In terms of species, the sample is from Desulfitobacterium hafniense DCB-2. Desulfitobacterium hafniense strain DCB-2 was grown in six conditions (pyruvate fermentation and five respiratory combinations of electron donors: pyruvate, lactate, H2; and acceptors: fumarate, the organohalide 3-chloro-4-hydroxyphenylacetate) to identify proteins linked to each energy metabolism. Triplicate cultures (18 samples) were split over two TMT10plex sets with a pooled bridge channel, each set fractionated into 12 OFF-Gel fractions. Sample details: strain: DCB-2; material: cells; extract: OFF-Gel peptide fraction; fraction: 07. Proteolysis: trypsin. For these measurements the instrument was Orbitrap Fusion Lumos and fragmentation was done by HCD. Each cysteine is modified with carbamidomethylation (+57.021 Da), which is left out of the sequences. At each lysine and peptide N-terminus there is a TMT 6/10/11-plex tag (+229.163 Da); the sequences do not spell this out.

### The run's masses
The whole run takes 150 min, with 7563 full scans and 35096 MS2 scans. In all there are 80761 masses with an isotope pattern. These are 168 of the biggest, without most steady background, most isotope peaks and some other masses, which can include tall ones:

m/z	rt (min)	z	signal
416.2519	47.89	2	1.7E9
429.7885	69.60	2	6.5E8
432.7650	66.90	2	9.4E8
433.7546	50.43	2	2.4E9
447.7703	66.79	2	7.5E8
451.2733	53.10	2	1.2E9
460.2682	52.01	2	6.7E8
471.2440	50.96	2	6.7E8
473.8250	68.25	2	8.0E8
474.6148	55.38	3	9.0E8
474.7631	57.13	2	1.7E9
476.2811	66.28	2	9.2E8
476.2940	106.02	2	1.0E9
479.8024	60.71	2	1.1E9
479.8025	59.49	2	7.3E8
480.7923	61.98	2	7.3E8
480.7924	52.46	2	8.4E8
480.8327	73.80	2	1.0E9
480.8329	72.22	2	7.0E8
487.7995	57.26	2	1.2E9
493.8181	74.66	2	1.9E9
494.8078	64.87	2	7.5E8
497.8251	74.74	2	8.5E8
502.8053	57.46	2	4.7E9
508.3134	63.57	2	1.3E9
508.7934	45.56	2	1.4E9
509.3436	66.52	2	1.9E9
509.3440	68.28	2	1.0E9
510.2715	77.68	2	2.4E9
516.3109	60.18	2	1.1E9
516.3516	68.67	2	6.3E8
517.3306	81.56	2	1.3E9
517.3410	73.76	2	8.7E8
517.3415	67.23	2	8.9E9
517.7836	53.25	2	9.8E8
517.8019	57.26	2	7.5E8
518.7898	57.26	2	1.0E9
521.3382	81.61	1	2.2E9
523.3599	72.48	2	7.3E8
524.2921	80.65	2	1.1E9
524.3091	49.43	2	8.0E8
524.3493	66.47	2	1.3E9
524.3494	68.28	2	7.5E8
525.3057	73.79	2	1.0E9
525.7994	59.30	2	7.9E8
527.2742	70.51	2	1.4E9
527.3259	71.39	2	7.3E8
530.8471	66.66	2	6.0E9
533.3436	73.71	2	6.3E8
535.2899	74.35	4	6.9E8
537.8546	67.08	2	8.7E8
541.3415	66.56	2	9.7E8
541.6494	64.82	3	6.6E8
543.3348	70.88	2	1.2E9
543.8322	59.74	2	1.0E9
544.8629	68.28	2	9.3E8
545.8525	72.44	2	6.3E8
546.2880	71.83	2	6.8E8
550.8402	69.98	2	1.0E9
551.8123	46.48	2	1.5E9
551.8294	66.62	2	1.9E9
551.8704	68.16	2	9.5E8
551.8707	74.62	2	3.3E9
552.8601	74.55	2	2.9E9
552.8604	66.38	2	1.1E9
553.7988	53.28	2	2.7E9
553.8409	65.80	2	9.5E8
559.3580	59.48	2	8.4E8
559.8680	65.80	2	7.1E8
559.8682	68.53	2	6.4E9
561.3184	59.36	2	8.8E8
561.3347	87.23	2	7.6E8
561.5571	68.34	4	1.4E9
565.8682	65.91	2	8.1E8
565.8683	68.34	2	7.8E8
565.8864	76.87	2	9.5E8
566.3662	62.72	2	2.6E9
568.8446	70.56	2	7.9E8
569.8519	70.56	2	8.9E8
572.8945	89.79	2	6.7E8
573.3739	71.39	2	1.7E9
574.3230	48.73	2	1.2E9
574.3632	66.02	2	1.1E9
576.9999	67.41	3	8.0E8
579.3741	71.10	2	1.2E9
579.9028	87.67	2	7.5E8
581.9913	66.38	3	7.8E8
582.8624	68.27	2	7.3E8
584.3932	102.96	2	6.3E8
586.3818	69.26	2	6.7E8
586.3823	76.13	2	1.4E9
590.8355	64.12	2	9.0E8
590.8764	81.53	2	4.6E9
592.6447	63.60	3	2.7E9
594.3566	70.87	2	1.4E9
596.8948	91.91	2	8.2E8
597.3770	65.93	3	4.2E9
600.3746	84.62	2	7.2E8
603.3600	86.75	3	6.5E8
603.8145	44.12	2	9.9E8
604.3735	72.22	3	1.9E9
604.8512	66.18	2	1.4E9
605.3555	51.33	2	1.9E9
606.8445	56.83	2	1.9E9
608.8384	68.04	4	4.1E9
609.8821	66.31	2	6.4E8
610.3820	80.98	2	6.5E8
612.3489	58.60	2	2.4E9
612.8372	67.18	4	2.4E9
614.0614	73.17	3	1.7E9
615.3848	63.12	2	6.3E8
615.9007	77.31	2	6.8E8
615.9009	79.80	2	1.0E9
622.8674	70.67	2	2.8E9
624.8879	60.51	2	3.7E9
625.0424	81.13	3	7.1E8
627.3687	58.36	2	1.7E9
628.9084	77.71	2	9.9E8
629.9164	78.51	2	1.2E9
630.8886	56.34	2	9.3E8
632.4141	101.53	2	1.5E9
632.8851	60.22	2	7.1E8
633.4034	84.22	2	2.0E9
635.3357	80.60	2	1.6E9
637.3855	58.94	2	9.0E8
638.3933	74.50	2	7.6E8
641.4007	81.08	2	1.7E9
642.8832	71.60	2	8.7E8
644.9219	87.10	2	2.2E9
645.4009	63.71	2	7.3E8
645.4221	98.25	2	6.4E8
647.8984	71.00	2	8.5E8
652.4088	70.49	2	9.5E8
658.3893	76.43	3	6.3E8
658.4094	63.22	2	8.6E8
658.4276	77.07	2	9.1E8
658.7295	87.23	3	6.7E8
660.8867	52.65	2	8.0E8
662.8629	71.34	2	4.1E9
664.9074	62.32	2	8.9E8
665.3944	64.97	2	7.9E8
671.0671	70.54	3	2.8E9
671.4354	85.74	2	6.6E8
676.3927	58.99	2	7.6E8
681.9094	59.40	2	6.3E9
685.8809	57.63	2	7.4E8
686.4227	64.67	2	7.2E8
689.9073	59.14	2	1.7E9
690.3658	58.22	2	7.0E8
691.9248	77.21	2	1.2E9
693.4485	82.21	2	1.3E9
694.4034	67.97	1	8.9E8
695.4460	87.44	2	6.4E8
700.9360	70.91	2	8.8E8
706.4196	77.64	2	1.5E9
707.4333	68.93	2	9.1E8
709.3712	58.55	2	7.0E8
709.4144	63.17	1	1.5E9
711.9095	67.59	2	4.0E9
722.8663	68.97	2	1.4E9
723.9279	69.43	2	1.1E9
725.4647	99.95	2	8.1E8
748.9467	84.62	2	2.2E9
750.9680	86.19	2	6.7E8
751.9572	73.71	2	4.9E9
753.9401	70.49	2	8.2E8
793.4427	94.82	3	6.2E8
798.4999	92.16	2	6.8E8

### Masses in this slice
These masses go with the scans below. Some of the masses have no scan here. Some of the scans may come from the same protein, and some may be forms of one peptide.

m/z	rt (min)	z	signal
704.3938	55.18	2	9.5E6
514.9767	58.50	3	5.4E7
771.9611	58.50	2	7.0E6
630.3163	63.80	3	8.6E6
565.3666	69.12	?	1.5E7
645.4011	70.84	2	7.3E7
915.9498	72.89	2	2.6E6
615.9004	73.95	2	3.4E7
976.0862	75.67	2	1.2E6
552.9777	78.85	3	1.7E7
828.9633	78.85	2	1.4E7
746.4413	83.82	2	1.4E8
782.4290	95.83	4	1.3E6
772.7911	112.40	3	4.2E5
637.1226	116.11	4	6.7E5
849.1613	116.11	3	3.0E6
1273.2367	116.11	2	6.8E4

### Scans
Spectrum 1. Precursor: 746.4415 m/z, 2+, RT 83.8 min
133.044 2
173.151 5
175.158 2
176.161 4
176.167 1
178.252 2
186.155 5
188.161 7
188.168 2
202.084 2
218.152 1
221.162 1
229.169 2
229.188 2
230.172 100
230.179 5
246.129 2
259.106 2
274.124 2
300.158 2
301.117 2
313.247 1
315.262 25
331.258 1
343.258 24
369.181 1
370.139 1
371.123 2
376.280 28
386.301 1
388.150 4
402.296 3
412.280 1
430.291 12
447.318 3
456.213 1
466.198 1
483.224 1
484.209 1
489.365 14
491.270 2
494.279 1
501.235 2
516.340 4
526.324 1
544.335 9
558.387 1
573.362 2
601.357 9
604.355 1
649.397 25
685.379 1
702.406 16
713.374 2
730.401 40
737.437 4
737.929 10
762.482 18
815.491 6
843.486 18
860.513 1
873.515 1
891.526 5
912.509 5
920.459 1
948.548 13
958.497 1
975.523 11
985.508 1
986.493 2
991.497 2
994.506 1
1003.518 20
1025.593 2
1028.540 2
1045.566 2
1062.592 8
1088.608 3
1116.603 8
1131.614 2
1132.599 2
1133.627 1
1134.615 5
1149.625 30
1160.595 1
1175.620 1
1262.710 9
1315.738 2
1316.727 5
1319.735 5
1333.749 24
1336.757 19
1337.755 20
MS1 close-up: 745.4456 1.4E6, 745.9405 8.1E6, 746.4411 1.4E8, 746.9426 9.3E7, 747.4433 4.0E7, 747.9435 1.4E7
Candidate: ISNGELCLK
Match confidence: 99%
Alternative assignments: none in contention
Protein: Ferredoxin-like protein (Dhaf_2773, B8FX78)
Identified fragments: imm(C(cam)) 133.044 | int. SN 202.084 | cleaved tag 230.172 | int. LC-CO 246.129 | int. SNG 259.106 | int. LC 274.124 | int. GEL 300.158 | int. NGE 301.117 | a_1 315.262 | b_1 343.258 | y_1 376.280 | int. SNGE 388.150 | a_2 402.296 | b_2-H2O 412.280 | b_2 430.291 | y_2 489.365 | a_3 516.340 | b_3-H2O 526.324 | b_3 544.335 | a_4 573.362 | b_4 601.357 | y_3 649.397 | a_5 702.406 | b_5-NH3 713.374 | b_5 730.401 | prec-H2O^2+ 737.437 | prec-NH3^2+ 737.929 | y_4 762.482 | a_6 815.491 | b_6 843.486 | y_5-H2O 873.515 | y_5 891.526 | y_6 948.548 | a_7 975.523 | b_7-H2O 985.508 | b_7-NH3 986.493 | b_7 1003.518 | y_7-NH3 1045.566 | y_7 1062.592 | a_8 1088.608 | b_8 1116.603 | y_8-H2O 1131.614 | y_8-NH3 1132.599 | y_8 1149.625

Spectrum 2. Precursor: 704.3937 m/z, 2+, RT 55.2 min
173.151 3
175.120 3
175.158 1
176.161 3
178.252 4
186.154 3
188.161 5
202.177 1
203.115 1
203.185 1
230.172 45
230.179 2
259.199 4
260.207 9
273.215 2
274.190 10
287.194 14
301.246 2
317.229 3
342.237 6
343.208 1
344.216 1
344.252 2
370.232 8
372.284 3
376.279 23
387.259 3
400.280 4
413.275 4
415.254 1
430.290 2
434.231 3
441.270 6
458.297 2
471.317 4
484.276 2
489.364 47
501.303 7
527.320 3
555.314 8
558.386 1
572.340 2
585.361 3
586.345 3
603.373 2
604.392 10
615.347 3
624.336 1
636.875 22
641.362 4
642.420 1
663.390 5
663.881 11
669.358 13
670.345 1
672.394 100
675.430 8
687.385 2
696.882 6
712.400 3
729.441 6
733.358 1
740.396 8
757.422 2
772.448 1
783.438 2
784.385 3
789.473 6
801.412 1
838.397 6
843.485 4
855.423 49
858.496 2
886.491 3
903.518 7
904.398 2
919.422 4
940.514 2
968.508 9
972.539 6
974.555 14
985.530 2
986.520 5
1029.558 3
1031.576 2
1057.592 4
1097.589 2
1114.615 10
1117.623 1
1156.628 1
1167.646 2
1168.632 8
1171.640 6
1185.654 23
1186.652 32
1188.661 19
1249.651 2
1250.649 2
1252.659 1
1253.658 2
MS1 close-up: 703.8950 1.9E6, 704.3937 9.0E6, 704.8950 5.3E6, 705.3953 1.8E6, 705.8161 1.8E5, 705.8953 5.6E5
Candidate: GM[Oxidation]ANNADLK
Match confidence: 99%
Alternative assignments: none in contention
Protein: Oligopeptidase F (Dhaf_3050, B8G012)
Identified fragments: cleaved tag 230.172 | a_1 259.199 | b_1 287.194 | b_2-CH4SO 370.232 | y_1 376.279 | b_2 434.231 | b_3-CH4SO 441.270 | y_2 489.364 | b_4-CH4SO 555.314 | y_3 604.392 | b_5-CH4SO 669.358 | prec-CH4SO^2+ 672.394 | y_4 675.430 | b_5 733.358 | b_6-CH4SO 740.396 | y_5-NH3 772.448 | y_5 789.473 | b_7-CH4SO 855.423 | y_6-NH3 886.491 | y_6 903.518 | b_7 919.422 | b_8-CH4SO 968.508 | y_7 974.555 | y_8-CH4SO 1057.592

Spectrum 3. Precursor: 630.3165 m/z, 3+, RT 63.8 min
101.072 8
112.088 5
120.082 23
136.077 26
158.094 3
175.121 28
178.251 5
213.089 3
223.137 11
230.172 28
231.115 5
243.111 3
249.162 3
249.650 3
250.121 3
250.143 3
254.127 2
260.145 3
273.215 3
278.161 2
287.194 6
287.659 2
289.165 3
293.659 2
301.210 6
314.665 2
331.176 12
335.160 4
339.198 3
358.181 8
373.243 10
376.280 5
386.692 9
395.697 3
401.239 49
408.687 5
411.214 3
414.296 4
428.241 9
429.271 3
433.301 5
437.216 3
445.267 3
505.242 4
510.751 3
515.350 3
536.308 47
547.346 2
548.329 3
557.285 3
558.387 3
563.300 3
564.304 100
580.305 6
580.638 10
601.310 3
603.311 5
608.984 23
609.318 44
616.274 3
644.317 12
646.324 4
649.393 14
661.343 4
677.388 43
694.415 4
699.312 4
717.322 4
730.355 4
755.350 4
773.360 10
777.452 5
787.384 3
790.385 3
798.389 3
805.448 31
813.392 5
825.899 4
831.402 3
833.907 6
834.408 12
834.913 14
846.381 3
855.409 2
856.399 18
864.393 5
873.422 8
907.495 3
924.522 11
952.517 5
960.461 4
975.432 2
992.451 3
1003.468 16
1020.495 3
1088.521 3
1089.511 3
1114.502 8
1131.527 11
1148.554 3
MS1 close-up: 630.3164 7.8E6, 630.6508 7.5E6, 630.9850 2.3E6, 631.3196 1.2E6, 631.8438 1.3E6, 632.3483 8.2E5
Candidate: GNYIQFM[Oxidation]ESENRR
Match confidence: 99%
Alternative assignments: none in contention
Protein: Oligopeptidase F (Dhaf_3050, B8G012)
Identified fragments: imm(Q) 101.072 | imm(R-NH3) 112.088 | imm(F) 120.082 | imm(Y) 136.077 | y_1-NH3 158.094 | y_1 175.121 | y_3^2+ 223.137 | cleaved tag 230.172 | b_1 287.194 | y_4^2+ 287.659 | y_5^2+ 331.176 | a_2 373.243 | y_6-H2O^2+ 386.692 | y_6^2+ 395.697 | b_2 401.239 | y_3-NH3 428.241 | y_3 445.267 | a_3 536.308 | y_4-NH3 557.285 | b_3 564.304 | prec-CH4SO^3+ 608.984 | prec-CH4SO^3+ iso1 609.318 | y_5-NH3 644.317 | a_4 649.393 | y_5 661.343 | b_4 677.388 | y_6-NH3 773.360 | a_5 777.452 | y_6 790.385 | b_5 805.448 | y_7-CH4SO 873.422 | a_6 924.522 | b_6 952.517 | y_8-CH4SO 1020.495 | y_9-CH4SO 1148.554

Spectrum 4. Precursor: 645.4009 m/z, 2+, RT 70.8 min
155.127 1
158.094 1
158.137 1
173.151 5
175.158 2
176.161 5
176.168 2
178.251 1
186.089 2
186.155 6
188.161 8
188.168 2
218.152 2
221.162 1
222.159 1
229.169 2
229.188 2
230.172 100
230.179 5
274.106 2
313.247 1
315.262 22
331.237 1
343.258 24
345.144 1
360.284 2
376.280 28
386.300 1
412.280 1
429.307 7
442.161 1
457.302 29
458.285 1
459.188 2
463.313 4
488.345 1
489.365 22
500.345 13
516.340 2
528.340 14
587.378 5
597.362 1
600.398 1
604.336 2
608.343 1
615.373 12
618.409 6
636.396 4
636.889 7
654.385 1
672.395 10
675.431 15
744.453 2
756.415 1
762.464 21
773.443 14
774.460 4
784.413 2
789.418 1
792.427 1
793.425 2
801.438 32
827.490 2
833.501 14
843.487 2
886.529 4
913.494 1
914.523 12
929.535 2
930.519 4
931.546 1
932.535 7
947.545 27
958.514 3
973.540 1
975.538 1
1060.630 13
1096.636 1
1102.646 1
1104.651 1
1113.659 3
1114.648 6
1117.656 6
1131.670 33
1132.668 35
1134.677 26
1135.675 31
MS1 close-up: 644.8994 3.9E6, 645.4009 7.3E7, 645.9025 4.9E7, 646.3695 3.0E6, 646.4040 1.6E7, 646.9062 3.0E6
Candidate: LNASGELK
Match confidence: 99%
Alternative assignments: none in contention
Protein: CTP synthase (pyrG, Q24MK9)
Identified fragments: int. NA-CO 158.094 | int. NA 186.089 | cleaved tag 230.172 | int. SGE 274.106 | a_1 315.262 | b_1 343.258 | int. ASGE 345.144 | y_1 376.280 | a_2 429.307 | b_2 457.302 | y_2 489.365 | a_3 500.345 | b_3 528.340 | a_4 587.378 | b_4-H2O 597.362 | y_3-H2O 600.398 | b_4 615.373 | y_3 618.409 | prec-H2O^2+ 636.396 | prec-NH3^2+ 636.889 | b_5-H2O 654.385 | b_5 672.395 | y_4 675.431 | y_5-H2O 744.453 | y_5 762.464 | a_6 773.443 | b_6-NH3 784.413 | b_6 801.438 | y_6 833.501 | a_7 886.529 | b_7 914.523 | y_7-H2O 929.535 | y_7-NH3 930.519 | y_7 947.545

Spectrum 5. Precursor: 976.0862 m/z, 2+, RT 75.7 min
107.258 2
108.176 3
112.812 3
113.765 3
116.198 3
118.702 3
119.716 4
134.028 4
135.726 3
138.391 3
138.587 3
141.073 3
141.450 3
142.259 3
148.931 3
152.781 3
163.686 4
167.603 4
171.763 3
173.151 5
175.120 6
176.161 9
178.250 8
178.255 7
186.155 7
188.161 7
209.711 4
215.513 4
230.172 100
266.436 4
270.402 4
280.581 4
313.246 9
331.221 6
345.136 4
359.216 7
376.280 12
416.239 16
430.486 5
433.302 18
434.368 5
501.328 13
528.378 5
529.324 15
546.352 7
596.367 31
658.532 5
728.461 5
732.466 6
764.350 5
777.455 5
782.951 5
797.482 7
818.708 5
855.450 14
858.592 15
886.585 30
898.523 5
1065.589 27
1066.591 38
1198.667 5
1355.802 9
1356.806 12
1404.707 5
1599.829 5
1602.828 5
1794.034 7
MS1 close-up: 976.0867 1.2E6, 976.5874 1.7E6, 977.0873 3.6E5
Candidate: EGLKPLGSDYGK
Match confidence: 99%
Alternative assignments: none in contention
Protein: Oligopeptidase F (Dhaf_3050, B8G012)
Identified fragments: cleaved tag 230.172 | a_1 331.221 | b_1 359.216 | y_1 376.280 | b_2 416.239 | y_2 433.302 | a_3 501.328 | int. GLK 528.378 | b_3 529.324 | y_3 596.367 | y_6 855.450 | a_4 858.592 | b_4 886.585 | y_8 1065.589 | b_9 1355.802 | b_9 iso1 1356.806

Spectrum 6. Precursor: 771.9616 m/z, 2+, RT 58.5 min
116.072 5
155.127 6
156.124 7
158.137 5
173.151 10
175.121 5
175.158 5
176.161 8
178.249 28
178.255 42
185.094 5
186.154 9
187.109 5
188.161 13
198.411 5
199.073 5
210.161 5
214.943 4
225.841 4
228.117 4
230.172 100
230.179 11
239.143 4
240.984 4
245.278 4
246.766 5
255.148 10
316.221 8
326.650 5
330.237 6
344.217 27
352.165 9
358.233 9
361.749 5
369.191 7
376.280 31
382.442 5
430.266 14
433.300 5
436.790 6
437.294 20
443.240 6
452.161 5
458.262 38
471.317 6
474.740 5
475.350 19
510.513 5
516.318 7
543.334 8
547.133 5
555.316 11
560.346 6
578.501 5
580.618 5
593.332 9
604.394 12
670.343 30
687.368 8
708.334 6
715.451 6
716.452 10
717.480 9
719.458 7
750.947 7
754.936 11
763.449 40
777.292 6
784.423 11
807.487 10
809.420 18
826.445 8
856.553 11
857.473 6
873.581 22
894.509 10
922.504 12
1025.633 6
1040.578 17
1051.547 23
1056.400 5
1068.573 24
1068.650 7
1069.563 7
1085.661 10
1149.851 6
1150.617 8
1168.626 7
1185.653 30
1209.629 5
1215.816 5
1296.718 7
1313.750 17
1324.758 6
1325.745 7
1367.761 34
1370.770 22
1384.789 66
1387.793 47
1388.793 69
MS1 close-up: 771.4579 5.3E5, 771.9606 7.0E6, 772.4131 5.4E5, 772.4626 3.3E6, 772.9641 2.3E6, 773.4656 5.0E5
Candidate: NNPDRLEVK
Match confidence: 99%
Alternative assignments: none in contention
Protein: Large ribosomal subunit protein bL33 (rpmG, Q250Q1)
Identified fragments: cleaved tag 230.172 | a_1 316.221 | b_1 344.217 | int. PDR 369.191 | y_1 376.280 | a_2 430.266 | y_5^2+ 437.294 | b_2 458.262 | y_2 475.350 | y_7^2+ 543.334 | b_3 555.316 | y_3 604.394 | b_4 670.343 | y_4 717.480 | prec-NH3^2+ 763.449 | b_5-NH3 809.420 | b_5 826.445 | y_5-NH3 856.553 | y_5 873.581 | b_6-NH3 922.504 | a_7 1040.578 | b_7-NH3 1051.547 | b_7 1068.573 | y_7 1085.661 | b_8-NH3 1150.617

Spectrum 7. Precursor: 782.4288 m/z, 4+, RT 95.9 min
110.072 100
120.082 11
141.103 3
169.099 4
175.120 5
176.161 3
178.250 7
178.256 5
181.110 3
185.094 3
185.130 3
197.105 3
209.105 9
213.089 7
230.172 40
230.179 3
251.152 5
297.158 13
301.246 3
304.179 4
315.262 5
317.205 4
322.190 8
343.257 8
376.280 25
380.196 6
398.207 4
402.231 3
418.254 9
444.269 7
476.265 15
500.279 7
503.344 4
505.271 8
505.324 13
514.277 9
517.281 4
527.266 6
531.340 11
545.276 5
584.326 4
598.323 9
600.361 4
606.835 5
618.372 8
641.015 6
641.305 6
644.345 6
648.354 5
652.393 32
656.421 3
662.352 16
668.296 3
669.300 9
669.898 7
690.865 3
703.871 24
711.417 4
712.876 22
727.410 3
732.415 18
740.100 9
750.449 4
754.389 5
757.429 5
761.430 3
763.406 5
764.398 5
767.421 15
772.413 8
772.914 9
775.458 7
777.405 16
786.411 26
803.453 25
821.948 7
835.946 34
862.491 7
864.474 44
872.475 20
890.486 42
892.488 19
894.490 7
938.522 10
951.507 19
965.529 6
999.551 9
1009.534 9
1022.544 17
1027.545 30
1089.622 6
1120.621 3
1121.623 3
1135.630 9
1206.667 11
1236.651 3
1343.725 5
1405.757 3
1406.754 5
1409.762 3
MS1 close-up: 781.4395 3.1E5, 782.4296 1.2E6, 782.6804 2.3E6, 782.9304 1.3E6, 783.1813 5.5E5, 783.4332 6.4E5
Candidate: STISNASHPAQTFVLHALASPDFEK
Match confidence: 99%
Alternative assignments: none in contention
Protein: Aminotransferase class I and II (Dhaf_2948, B8FYP8)
Identified fragments: imm(H) 110.072 | imm(F) 120.082 | int. PA-CO 141.103 | int. PA 169.099 | int. HA-CO 181.110 | int. SP 185.094 | int. AL 185.130 | int. HA 209.105 | int. PD 213.089 | cleaved tag 230.172 | int. LH 251.152 | int. PAQ 297.158 | b_1 317.205 | int. LHA 322.190 | y_1 376.280 | int. PAQT 398.207 | b_2 418.254 | a_3 503.344 | b_8-H2O^2+ 505.271 | y_2 505.324 | b_8^2+ 514.277 | b_3 531.340 | int. PAQTF 545.276 | b_10^2+ 598.323 | b_4-H2O 600.361 | b_4 618.372 | b_16^3+ 641.015 | int. PAQTFV 644.345 | y_3 652.393 | b_11^2+ 662.352 | b_12-H2O^2+ 703.871 | b_12^2+ 712.876 | b_5 732.415 | y_4 767.421 | a_6 775.458 | b_13-H2O^2+ 777.405 | b_13^2+ 786.411 | b_6 803.453 | b_14^2+ 835.946 | a_7 862.491 | y_5 864.474 | b_7-H2O 872.475 | b_7 890.486 | b_15^2+ 892.488 | y_6 951.507 | a_8 999.551 | b_8-H2O 1009.534 | y_7 1022.544 | b_8 1027.545 | y_8 1135.630 | y_9 1206.667 | y_10 1343.725 | y_24^2+ 1405.757

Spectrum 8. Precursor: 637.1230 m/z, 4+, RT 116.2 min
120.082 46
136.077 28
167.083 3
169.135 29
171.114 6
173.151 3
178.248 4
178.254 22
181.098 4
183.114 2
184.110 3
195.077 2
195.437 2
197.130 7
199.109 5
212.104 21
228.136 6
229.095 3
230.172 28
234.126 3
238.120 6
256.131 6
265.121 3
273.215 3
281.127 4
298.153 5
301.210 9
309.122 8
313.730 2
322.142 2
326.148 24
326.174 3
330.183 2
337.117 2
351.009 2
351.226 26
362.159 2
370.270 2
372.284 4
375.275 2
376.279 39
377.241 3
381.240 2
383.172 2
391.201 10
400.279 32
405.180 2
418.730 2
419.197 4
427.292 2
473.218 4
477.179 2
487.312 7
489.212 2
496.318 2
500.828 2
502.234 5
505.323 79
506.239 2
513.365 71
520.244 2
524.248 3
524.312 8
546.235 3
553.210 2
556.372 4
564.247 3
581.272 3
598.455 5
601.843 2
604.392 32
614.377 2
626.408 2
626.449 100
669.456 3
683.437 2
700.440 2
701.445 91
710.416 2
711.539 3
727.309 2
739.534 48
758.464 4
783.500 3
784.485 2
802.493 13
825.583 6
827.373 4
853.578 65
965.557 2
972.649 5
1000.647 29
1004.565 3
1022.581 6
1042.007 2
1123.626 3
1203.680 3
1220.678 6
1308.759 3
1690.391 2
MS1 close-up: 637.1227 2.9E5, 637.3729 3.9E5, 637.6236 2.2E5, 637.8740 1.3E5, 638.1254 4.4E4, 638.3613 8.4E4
Candidate: AVLLLNFPNNPTGYTPVEK
Match confidence: 99%
Alternative assignments: none in contention
Protein: Aminotransferase class I and II (Dhaf_2948, B8FYP8)
Identified fragments: imm(F) 120.082 | imm(Y) 136.077 | int. PV-CO 169.135 | int. PT-CO 171.114 | int. PT-H2O 181.098 | int. PN-CO 184.110 | int. PV 197.130 | int. PT 199.109 | int. PN 212.104 | int. LN 228.136 | int. NN 229.095 | cleaved tag 230.172 | int. PTG-H2O 238.120 | int. PTG 256.131 | int. YT 265.121 | a_1 273.215 | b_1 301.210 | int. TGY 322.142 | int. PNN 326.148 | int. PVE 326.174 | y_4^2+ 351.226 | a_2 372.284 | y_1 376.279 | b_2 400.279 | int. PTGY 419.197 | int. NFPN 473.218 | y_2-H2O 487.312 | y_2 505.323 | b_3 513.365 | int. PTGYT 520.244 | int. PNNPT 524.248 | int. PNNPTG 581.272 | a_4 598.455 | y_9-H2O^2+ 601.843 | y_3 604.392 | b_4 626.449 | y_4-H2O 683.437 | y_4 701.445 | a_5 711.539 | b_5 739.534 | y_5-H2O 784.485 | y_5 802.493 | a_6 825.583 | b_6 853.578 | y_6 965.557 | a_7 972.649 | b_7 1000.647 | y_7-H2O 1004.565 | y_7 1022.581 | y_8 1123.626 | y_9 1220.678 | b_10-NH3 1308.759

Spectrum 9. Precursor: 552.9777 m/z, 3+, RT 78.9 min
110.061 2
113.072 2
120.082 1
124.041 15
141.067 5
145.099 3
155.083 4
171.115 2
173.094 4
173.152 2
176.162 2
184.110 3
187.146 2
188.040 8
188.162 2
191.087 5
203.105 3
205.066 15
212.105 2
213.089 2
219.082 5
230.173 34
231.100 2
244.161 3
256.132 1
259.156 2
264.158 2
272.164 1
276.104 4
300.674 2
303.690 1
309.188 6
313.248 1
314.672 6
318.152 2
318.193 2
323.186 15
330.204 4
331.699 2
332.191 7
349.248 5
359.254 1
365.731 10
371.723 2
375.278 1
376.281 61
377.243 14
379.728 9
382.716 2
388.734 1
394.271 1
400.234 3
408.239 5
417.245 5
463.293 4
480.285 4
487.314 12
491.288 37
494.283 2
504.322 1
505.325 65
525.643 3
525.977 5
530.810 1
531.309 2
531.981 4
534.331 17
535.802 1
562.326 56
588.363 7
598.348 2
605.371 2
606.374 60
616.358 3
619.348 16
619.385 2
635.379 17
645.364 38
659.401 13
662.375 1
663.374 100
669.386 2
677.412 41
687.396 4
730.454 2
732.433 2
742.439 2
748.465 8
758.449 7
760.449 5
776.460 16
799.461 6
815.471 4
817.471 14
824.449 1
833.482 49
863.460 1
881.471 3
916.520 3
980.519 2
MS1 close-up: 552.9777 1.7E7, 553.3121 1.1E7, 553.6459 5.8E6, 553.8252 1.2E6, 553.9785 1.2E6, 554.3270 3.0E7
Candidate: FNATIGM[Oxidation]ATEK
Match confidence: 99%
Alternative assignments: none in contention
Protein: Aminotransferase class I and II (Dhaf_2948, B8FYP8)
Identified fragments: imm(F) 120.082 | int. AT-CO 145.099 | int. AT-H2O 155.083 | int. IG 171.115 | int. AT 173.094 | int. M[Oxidation]A-CO 191.087 | int. TE-CO 203.105 | int. GM[Oxidation] 205.066 | int. TE-H2O 213.089 | int. M[Oxidation]A 219.082 | cleaved tag 230.173 | int. TE 231.100 | y_2-H2O^2+ 244.161 | int. TIG 272.164 | int. GM[Oxidation]A 276.104 | y_3^2+ 303.690 | int. IGM[Oxidation] 318.152 | y_4-H2O^2+ 330.204 | a_1 349.248 | y_1-NH3 359.254 | y_1 376.281 | b_1 377.243 | a_2 463.293 | y_2-H2O 487.314 | b_2 491.288 | y_2 505.325 | a_3 534.331 | b_3 562.326 | y_3-H2O 588.363 | y_3 606.374 | a_4 635.379 | b_4-H2O 645.364 | y_4-H2O 659.401 | b_4 663.374 | y_4 677.412 | a_5 748.465 | b_5-H2O 758.449 | y_5-CH4SO 760.449 | b_5 776.460 | b_6-H2O 815.471 | y_6-CH4SO 817.471 | y_5 824.449 | b_6 833.482 | y_6-H2O 863.460 | y_6 881.471 | b_7-CH4SO 916.520 | b_7 980.519

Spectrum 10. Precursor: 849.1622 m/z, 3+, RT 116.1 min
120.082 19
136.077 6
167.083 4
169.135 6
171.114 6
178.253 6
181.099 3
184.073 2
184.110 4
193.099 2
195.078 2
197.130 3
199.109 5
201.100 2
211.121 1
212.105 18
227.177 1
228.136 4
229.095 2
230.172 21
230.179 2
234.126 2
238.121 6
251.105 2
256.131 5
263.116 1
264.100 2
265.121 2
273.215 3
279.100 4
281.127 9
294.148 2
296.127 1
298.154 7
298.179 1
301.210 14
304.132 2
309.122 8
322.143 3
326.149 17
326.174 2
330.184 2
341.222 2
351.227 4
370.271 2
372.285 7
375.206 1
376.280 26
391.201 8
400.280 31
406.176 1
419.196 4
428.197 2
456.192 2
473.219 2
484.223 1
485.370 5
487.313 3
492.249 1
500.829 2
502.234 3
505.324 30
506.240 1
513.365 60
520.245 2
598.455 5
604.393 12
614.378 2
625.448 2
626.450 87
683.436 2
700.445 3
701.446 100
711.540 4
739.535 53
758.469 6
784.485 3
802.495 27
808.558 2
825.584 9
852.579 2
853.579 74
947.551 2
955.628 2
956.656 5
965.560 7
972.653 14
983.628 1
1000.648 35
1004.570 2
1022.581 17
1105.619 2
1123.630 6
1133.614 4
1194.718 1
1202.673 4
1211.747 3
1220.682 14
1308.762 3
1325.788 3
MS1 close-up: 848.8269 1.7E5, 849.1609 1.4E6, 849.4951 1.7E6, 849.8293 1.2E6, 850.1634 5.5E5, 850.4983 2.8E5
Same neutral mass as scan 8, in a different charge state and at about the same time. The peaks in common include scan 8's y_3, y_4, y_4^2+, y_5, y_6, y_7, y_8 and y_9.
Candidate: AVLLLNFPNNPTGYTPVEK
Match confidence: 99%
Alternative assignments: none in contention
Protein: Aminotransferase class I and II (Dhaf_2948, B8FYP8)
Identified fragments: imm(F) 120.082 | imm(Y) 136.077 | int. PV-CO 169.135 | int. PT-CO 171.114 | int. PT-H2O 181.099 | int. PN-CO 184.110 | int. PV 197.130 | int. PT 199.109 | int. NN-CO 201.100 | int. PN 212.105 | int. LL 227.177 | int. LN 228.136 | int. NN 229.095 | cleaved tag 230.172 | int. PTG-H2O 238.121 | int. PTG 256.131 | int. YT 265.121 | a_1 273.215 | int. TPV 298.179 | b_1 301.210 | int. TGY-H2O 304.132 | int. TGY 322.143 | int. PNN 326.149 | int. PVE 326.174 | int. LLN 341.222 | y_4^2+ 351.227 | a_2 372.285 | int. LNF 375.206 | y_1 376.280 | b_2 400.280 | int. PTGY 419.196 | int. NFPN 473.219 | a_3 485.370 | y_2-H2O 487.313 | y_2 505.324 | b_3 513.365 | int. PTGYT 520.245 | a_4 598.455 | y_3 604.393 | b_4 626.450 | y_4-H2O 683.436 | y_4 701.446 | a_5 711.540 | b_5 739.535 | y_5-H2O 784.485 | y_5 802.495 | a_6 825.584 | b_6 853.579 | y_6-H2O 947.551 | y_6 965.560 | a_7 972.653 | b_7-NH3 983.628 | b_7 1000.648 | y_7-H2O 1004.570 | y_7 1022.581 | y_8-H2O 1105.619 | y_8 1123.630 | b_9-NH3 1194.718 | y_9-H2O 1202.673 | b_9 1211.747 | y_9 1220.682 | b_10-NH3 1308.762 | b_10 1325.788

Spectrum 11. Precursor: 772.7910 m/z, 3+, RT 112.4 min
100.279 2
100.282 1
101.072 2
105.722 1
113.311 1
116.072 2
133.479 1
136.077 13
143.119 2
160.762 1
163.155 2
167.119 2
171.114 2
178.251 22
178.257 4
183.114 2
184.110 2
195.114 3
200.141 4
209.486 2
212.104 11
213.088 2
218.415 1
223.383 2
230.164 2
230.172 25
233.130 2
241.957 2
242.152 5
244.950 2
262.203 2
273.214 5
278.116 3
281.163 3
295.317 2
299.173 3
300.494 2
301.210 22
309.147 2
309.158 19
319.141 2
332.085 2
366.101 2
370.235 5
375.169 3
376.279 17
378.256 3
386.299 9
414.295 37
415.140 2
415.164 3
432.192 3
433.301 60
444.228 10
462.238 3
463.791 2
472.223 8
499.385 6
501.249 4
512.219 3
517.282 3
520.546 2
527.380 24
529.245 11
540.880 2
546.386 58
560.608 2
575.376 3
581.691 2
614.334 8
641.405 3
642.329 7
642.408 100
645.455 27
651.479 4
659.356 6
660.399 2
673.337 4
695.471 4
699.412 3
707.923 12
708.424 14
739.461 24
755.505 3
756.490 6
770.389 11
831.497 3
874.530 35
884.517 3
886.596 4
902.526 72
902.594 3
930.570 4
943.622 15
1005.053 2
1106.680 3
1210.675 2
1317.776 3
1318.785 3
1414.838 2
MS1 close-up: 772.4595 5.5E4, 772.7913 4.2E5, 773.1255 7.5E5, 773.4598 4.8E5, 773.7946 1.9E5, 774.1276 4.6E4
Candidate: ALIDPYPPNYGLQVIGK
Match confidence: 99%
Alternative assignments: none in contention
Protein: histidine kinase (Dhaf_1240, B8G182)
Identified fragments: imm(Q) 101.072 | imm(Y) 136.077 | int. GL-CO 143.119 | int. PP-CO 167.119 | int. GL 171.114 | int. PN-CO 184.110 | int. PP 195.114 | int. PN 212.104 | int. DP 213.088 | cleaved tag 230.172 | int. LQ 242.152 | a_1 273.214 | int. NY 278.116 | int. GLQ 299.173 | b_1 301.210 | int. PPN 309.158 | int. PNY 375.169 | y_1 376.279 | a_2 386.299 | b_2 414.295 | int. PNYG 432.192 | y_2 433.301 | int. YGLQ 462.238 | int. YPPN 472.223 | a_3 499.385 | b_3 527.380 | int. PPNYG 529.245 | y_3 546.386 | int. PPNYGL 642.329 | b_4 642.408 | y_4 645.455 | int. PNYGLQ 673.337 | y_11-NH3^2+ 699.412 | y_11^2+ 707.923 | y_11^2+ iso1 708.424 | b_5 739.461 | y_5-NH3 756.490 | a_6 874.530 | b_6-H2O 884.517 | y_6 886.596 | b_6 902.526 | y_7 943.622 | y_8 1106.680 | b_9 1210.675 | y_10 1317.776 | y_10 iso1 1318.785 | y_11 1414.838

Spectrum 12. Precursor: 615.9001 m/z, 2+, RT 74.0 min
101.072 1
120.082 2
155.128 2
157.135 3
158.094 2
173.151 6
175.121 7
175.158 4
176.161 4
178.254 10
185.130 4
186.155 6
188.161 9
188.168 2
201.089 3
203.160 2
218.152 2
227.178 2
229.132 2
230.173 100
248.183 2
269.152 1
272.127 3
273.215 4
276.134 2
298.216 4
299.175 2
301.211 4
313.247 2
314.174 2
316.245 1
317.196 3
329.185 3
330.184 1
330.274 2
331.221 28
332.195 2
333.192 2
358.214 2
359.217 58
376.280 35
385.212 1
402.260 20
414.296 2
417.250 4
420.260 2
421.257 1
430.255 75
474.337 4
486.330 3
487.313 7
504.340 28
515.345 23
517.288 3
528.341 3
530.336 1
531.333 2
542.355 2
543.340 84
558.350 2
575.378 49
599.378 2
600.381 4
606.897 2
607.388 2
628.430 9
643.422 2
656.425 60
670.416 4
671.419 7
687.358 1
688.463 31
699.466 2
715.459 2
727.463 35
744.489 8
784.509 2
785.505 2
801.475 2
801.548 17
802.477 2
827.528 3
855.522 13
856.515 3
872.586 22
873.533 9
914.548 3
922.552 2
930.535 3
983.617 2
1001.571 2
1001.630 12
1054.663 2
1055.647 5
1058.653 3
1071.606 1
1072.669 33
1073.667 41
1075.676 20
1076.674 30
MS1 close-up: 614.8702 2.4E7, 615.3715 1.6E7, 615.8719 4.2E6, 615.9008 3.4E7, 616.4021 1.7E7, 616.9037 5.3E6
Candidate: EALLAQK
Match confidence: 99%
Alternative assignments: none in contention
Protein: Aminotransferase class I and II (Dhaf_2948, B8FYP8)
Identified fragments: imm(Q) 101.072 | int. AL-CO 157.135 | int. AL 185.130 | int. LL 227.178 | cleaved tag 230.173 | int. ALL 298.216 | a_1 331.221 | b_1 359.217 | y_1 376.280 | a_2 402.260 | b_2 430.255 | y_2-H2O 486.330 | y_2-NH3 487.313 | y_2 504.340 | a_3 515.345 | b_3 543.340 | y_3-NH3 558.350 | y_3 575.378 | prec-H2O^2+ 606.897 | prec-NH3^2+ 607.388 | a_4 628.430 | b_4 656.425 | y_4 688.463 | a_5 699.466 | b_5 727.463 | y_5 801.548 | a_6 827.528 | b_6 855.522 | y_6 872.586

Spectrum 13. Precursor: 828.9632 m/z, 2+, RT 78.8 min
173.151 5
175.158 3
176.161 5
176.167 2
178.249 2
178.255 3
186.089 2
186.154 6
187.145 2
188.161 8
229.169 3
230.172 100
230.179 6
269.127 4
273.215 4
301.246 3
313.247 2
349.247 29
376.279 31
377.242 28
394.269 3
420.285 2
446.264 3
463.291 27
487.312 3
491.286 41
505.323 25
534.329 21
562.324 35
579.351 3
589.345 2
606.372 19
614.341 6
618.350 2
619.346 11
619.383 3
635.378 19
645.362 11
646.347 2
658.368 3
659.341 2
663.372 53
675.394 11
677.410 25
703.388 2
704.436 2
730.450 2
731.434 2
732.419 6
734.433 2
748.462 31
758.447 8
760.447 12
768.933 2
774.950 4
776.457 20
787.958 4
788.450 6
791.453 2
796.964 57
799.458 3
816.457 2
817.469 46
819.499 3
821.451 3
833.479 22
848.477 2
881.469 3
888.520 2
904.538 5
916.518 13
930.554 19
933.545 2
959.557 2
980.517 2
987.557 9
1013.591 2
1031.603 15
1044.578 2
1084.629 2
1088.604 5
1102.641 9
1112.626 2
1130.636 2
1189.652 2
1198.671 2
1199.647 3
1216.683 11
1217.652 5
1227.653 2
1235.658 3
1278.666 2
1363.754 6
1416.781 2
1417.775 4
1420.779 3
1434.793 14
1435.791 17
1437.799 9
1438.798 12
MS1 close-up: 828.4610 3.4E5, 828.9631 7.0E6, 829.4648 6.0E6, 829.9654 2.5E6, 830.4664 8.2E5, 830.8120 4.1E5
Same neutral mass as scan 9, at another charge and at about the same time. The peaks in common include that scan's b_5, b_6, b_7, y_1, y_2, y_3, y_4 and y_6.
Candidate: FNATIGM[Oxidation]ATEK
Match confidence: 99%
Alternative assignments: none in contention
Protein: Aminotransferase class I and II (Dhaf_2948, B8FYP8)
Identified fragments: int. NA 186.089 | cleaved tag 230.172 | a_1 349.247 | y_1 376.279 | b_1 377.242 | a_2 463.291 | y_2-H2O 487.312 | b_2 491.286 | y_2 505.323 | a_3 534.329 | b_3 562.324 | y_3-NH3 589.345 | y_3 606.372 | a_4 635.378 | b_4-H2O 645.362 | b_4-NH3 646.347 | b_4 663.372 | y_4 677.410 | a_5 748.462 | b_5-H2O 758.447 | y_5-CH4SO 760.447 | b_5 776.457 | prec-CH4SO^2+ 796.964 | b_6-NH3 816.457 | y_6-CH4SO 817.469 | b_6 833.479 | y_6 881.469 | b_7-CH4SO 916.518 | y_7-CH4SO 930.554 | b_7 980.517 | b_8-CH4SO 987.557 | y_8-CH4SO 1031.603 | b_9-CH4SO 1088.604 | y_9-CH4SO 1102.641 | y_10-CH4SO 1216.683 | b_10-CH4SO 1217.652

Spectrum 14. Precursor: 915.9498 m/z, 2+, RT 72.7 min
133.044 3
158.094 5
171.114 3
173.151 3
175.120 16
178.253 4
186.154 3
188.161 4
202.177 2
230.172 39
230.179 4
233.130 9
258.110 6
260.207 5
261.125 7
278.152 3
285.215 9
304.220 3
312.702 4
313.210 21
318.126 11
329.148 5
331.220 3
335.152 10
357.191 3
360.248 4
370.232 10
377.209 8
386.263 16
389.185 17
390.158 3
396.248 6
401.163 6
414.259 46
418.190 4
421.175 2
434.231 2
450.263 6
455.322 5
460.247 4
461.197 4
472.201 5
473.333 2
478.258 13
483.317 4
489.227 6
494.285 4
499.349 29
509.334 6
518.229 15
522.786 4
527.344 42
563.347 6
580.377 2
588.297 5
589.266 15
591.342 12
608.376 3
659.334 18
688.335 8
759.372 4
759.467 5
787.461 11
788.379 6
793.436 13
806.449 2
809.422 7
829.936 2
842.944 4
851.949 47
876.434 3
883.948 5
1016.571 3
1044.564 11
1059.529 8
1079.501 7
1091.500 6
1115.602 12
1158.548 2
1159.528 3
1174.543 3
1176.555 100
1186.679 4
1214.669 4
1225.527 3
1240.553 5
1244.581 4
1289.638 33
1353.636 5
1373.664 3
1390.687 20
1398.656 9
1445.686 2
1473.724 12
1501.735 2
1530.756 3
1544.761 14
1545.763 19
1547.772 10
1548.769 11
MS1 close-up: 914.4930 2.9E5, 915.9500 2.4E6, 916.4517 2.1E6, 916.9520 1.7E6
Candidate: M[Oxidation]TIPYQEAVAM[Oxidation]CR
Match confidence: 90%
Alternative assignments: none in contention
Protein: Oligopeptidase F (Dhaf_3050, B8G012)
Identified fragments: imm(C(cam)) 133.044 | y_1-NH3 158.094 | y_1 175.120 | cleaved tag 230.172 | y_2-NH3 318.126 | y_2 335.152 | b_1 377.209 | b_2-CH4SO 414.259 | y_3-CH4SO 418.190 | a_2 450.263 | b_2-H2O 460.247 | b_2 478.258 | y_4-CH4SO 489.227 | b_3-CH4SO 527.344 | a_3 563.347 | y_5-CH4SO 588.297 | b_3 591.342 | y_6-CH4SO 659.334 | b_5-CH4SO 787.461 | y_7-CH4SO 788.379 | prec-CH4SO^2+ 883.948 | b_7-CH4SO 1044.564 | y_9-CH4SO 1079.501 | b_8-CH4SO 1115.602 | y_10-CH4SO 1176.555 | b_9-CH4SO 1214.669 | y_10 1240.553 | y_11-CH4SO 1289.638 | y_11 1353.636 | y_12-CH4SO 1390.687

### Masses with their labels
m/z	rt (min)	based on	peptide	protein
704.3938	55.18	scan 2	GM[Oxidation]ANNADLK	Oligopeptidase F (B8G012)
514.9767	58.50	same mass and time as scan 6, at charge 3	NNPDRLEVK	rpmG
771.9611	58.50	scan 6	NNPDRLEVK	rpmG
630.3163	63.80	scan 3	GNYIQFM[Oxidation]ESENRR	Oligopeptidase F (B8G012)
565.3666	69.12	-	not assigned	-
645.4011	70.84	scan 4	LNASGELK	pyrG
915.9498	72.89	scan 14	M[Oxidation]TIPYQEAVAM[Oxidation]CR	Oligopeptidase F (B8G012)
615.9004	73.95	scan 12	EALLAQK	Aminotransferase class I and II (B8FYP8)
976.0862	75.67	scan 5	EGLKPLGSDYGK	Oligopeptidase F (B8G012)
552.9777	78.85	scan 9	FNATIGM[Oxidation]ATEK	Aminotransferase class I and II (B8FYP8)
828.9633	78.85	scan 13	FNATIGM[Oxidation]ATEK	Aminotransferase class I and II (B8FYP8)
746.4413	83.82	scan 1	ISNGELCLK	Ferredoxin-like protein (B8FX78)
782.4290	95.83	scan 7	STISNASHPAQTFVLHALASPDFEK	Aminotransferase class I and II (B8FYP8)
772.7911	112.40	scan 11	ALIDPYPPNYGLQVIGK	histidine kinase (B8G182)
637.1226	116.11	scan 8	AVLLLNFPNNPTGYTPVEK	Aminotransferase class I and II (B8FYP8)
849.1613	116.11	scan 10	AVLLLNFPNNPTGYTPVEK	Aminotransferase class I and II (B8FYP8)
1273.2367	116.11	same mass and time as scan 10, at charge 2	AVLLLNFPNNPTGYTPVEK	Aminotransferase class I and II (B8FYP8)

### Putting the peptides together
- Scans 2, 3, 5 and 14: 4 peptides of Oligopeptidase F (Dhaf_3050, B8G012). These scans cover residues 176-184, 201-213 and 316-340 of its 599 residues.
- Scans 7, 8, 9, 10, 12 and 13: 4 peptides of Aminotransferase class I and II (Dhaf_2948, B8FYP8). These scans cover residues 50-60, 181-187, 192-210 and 306-330 of its 429 residues.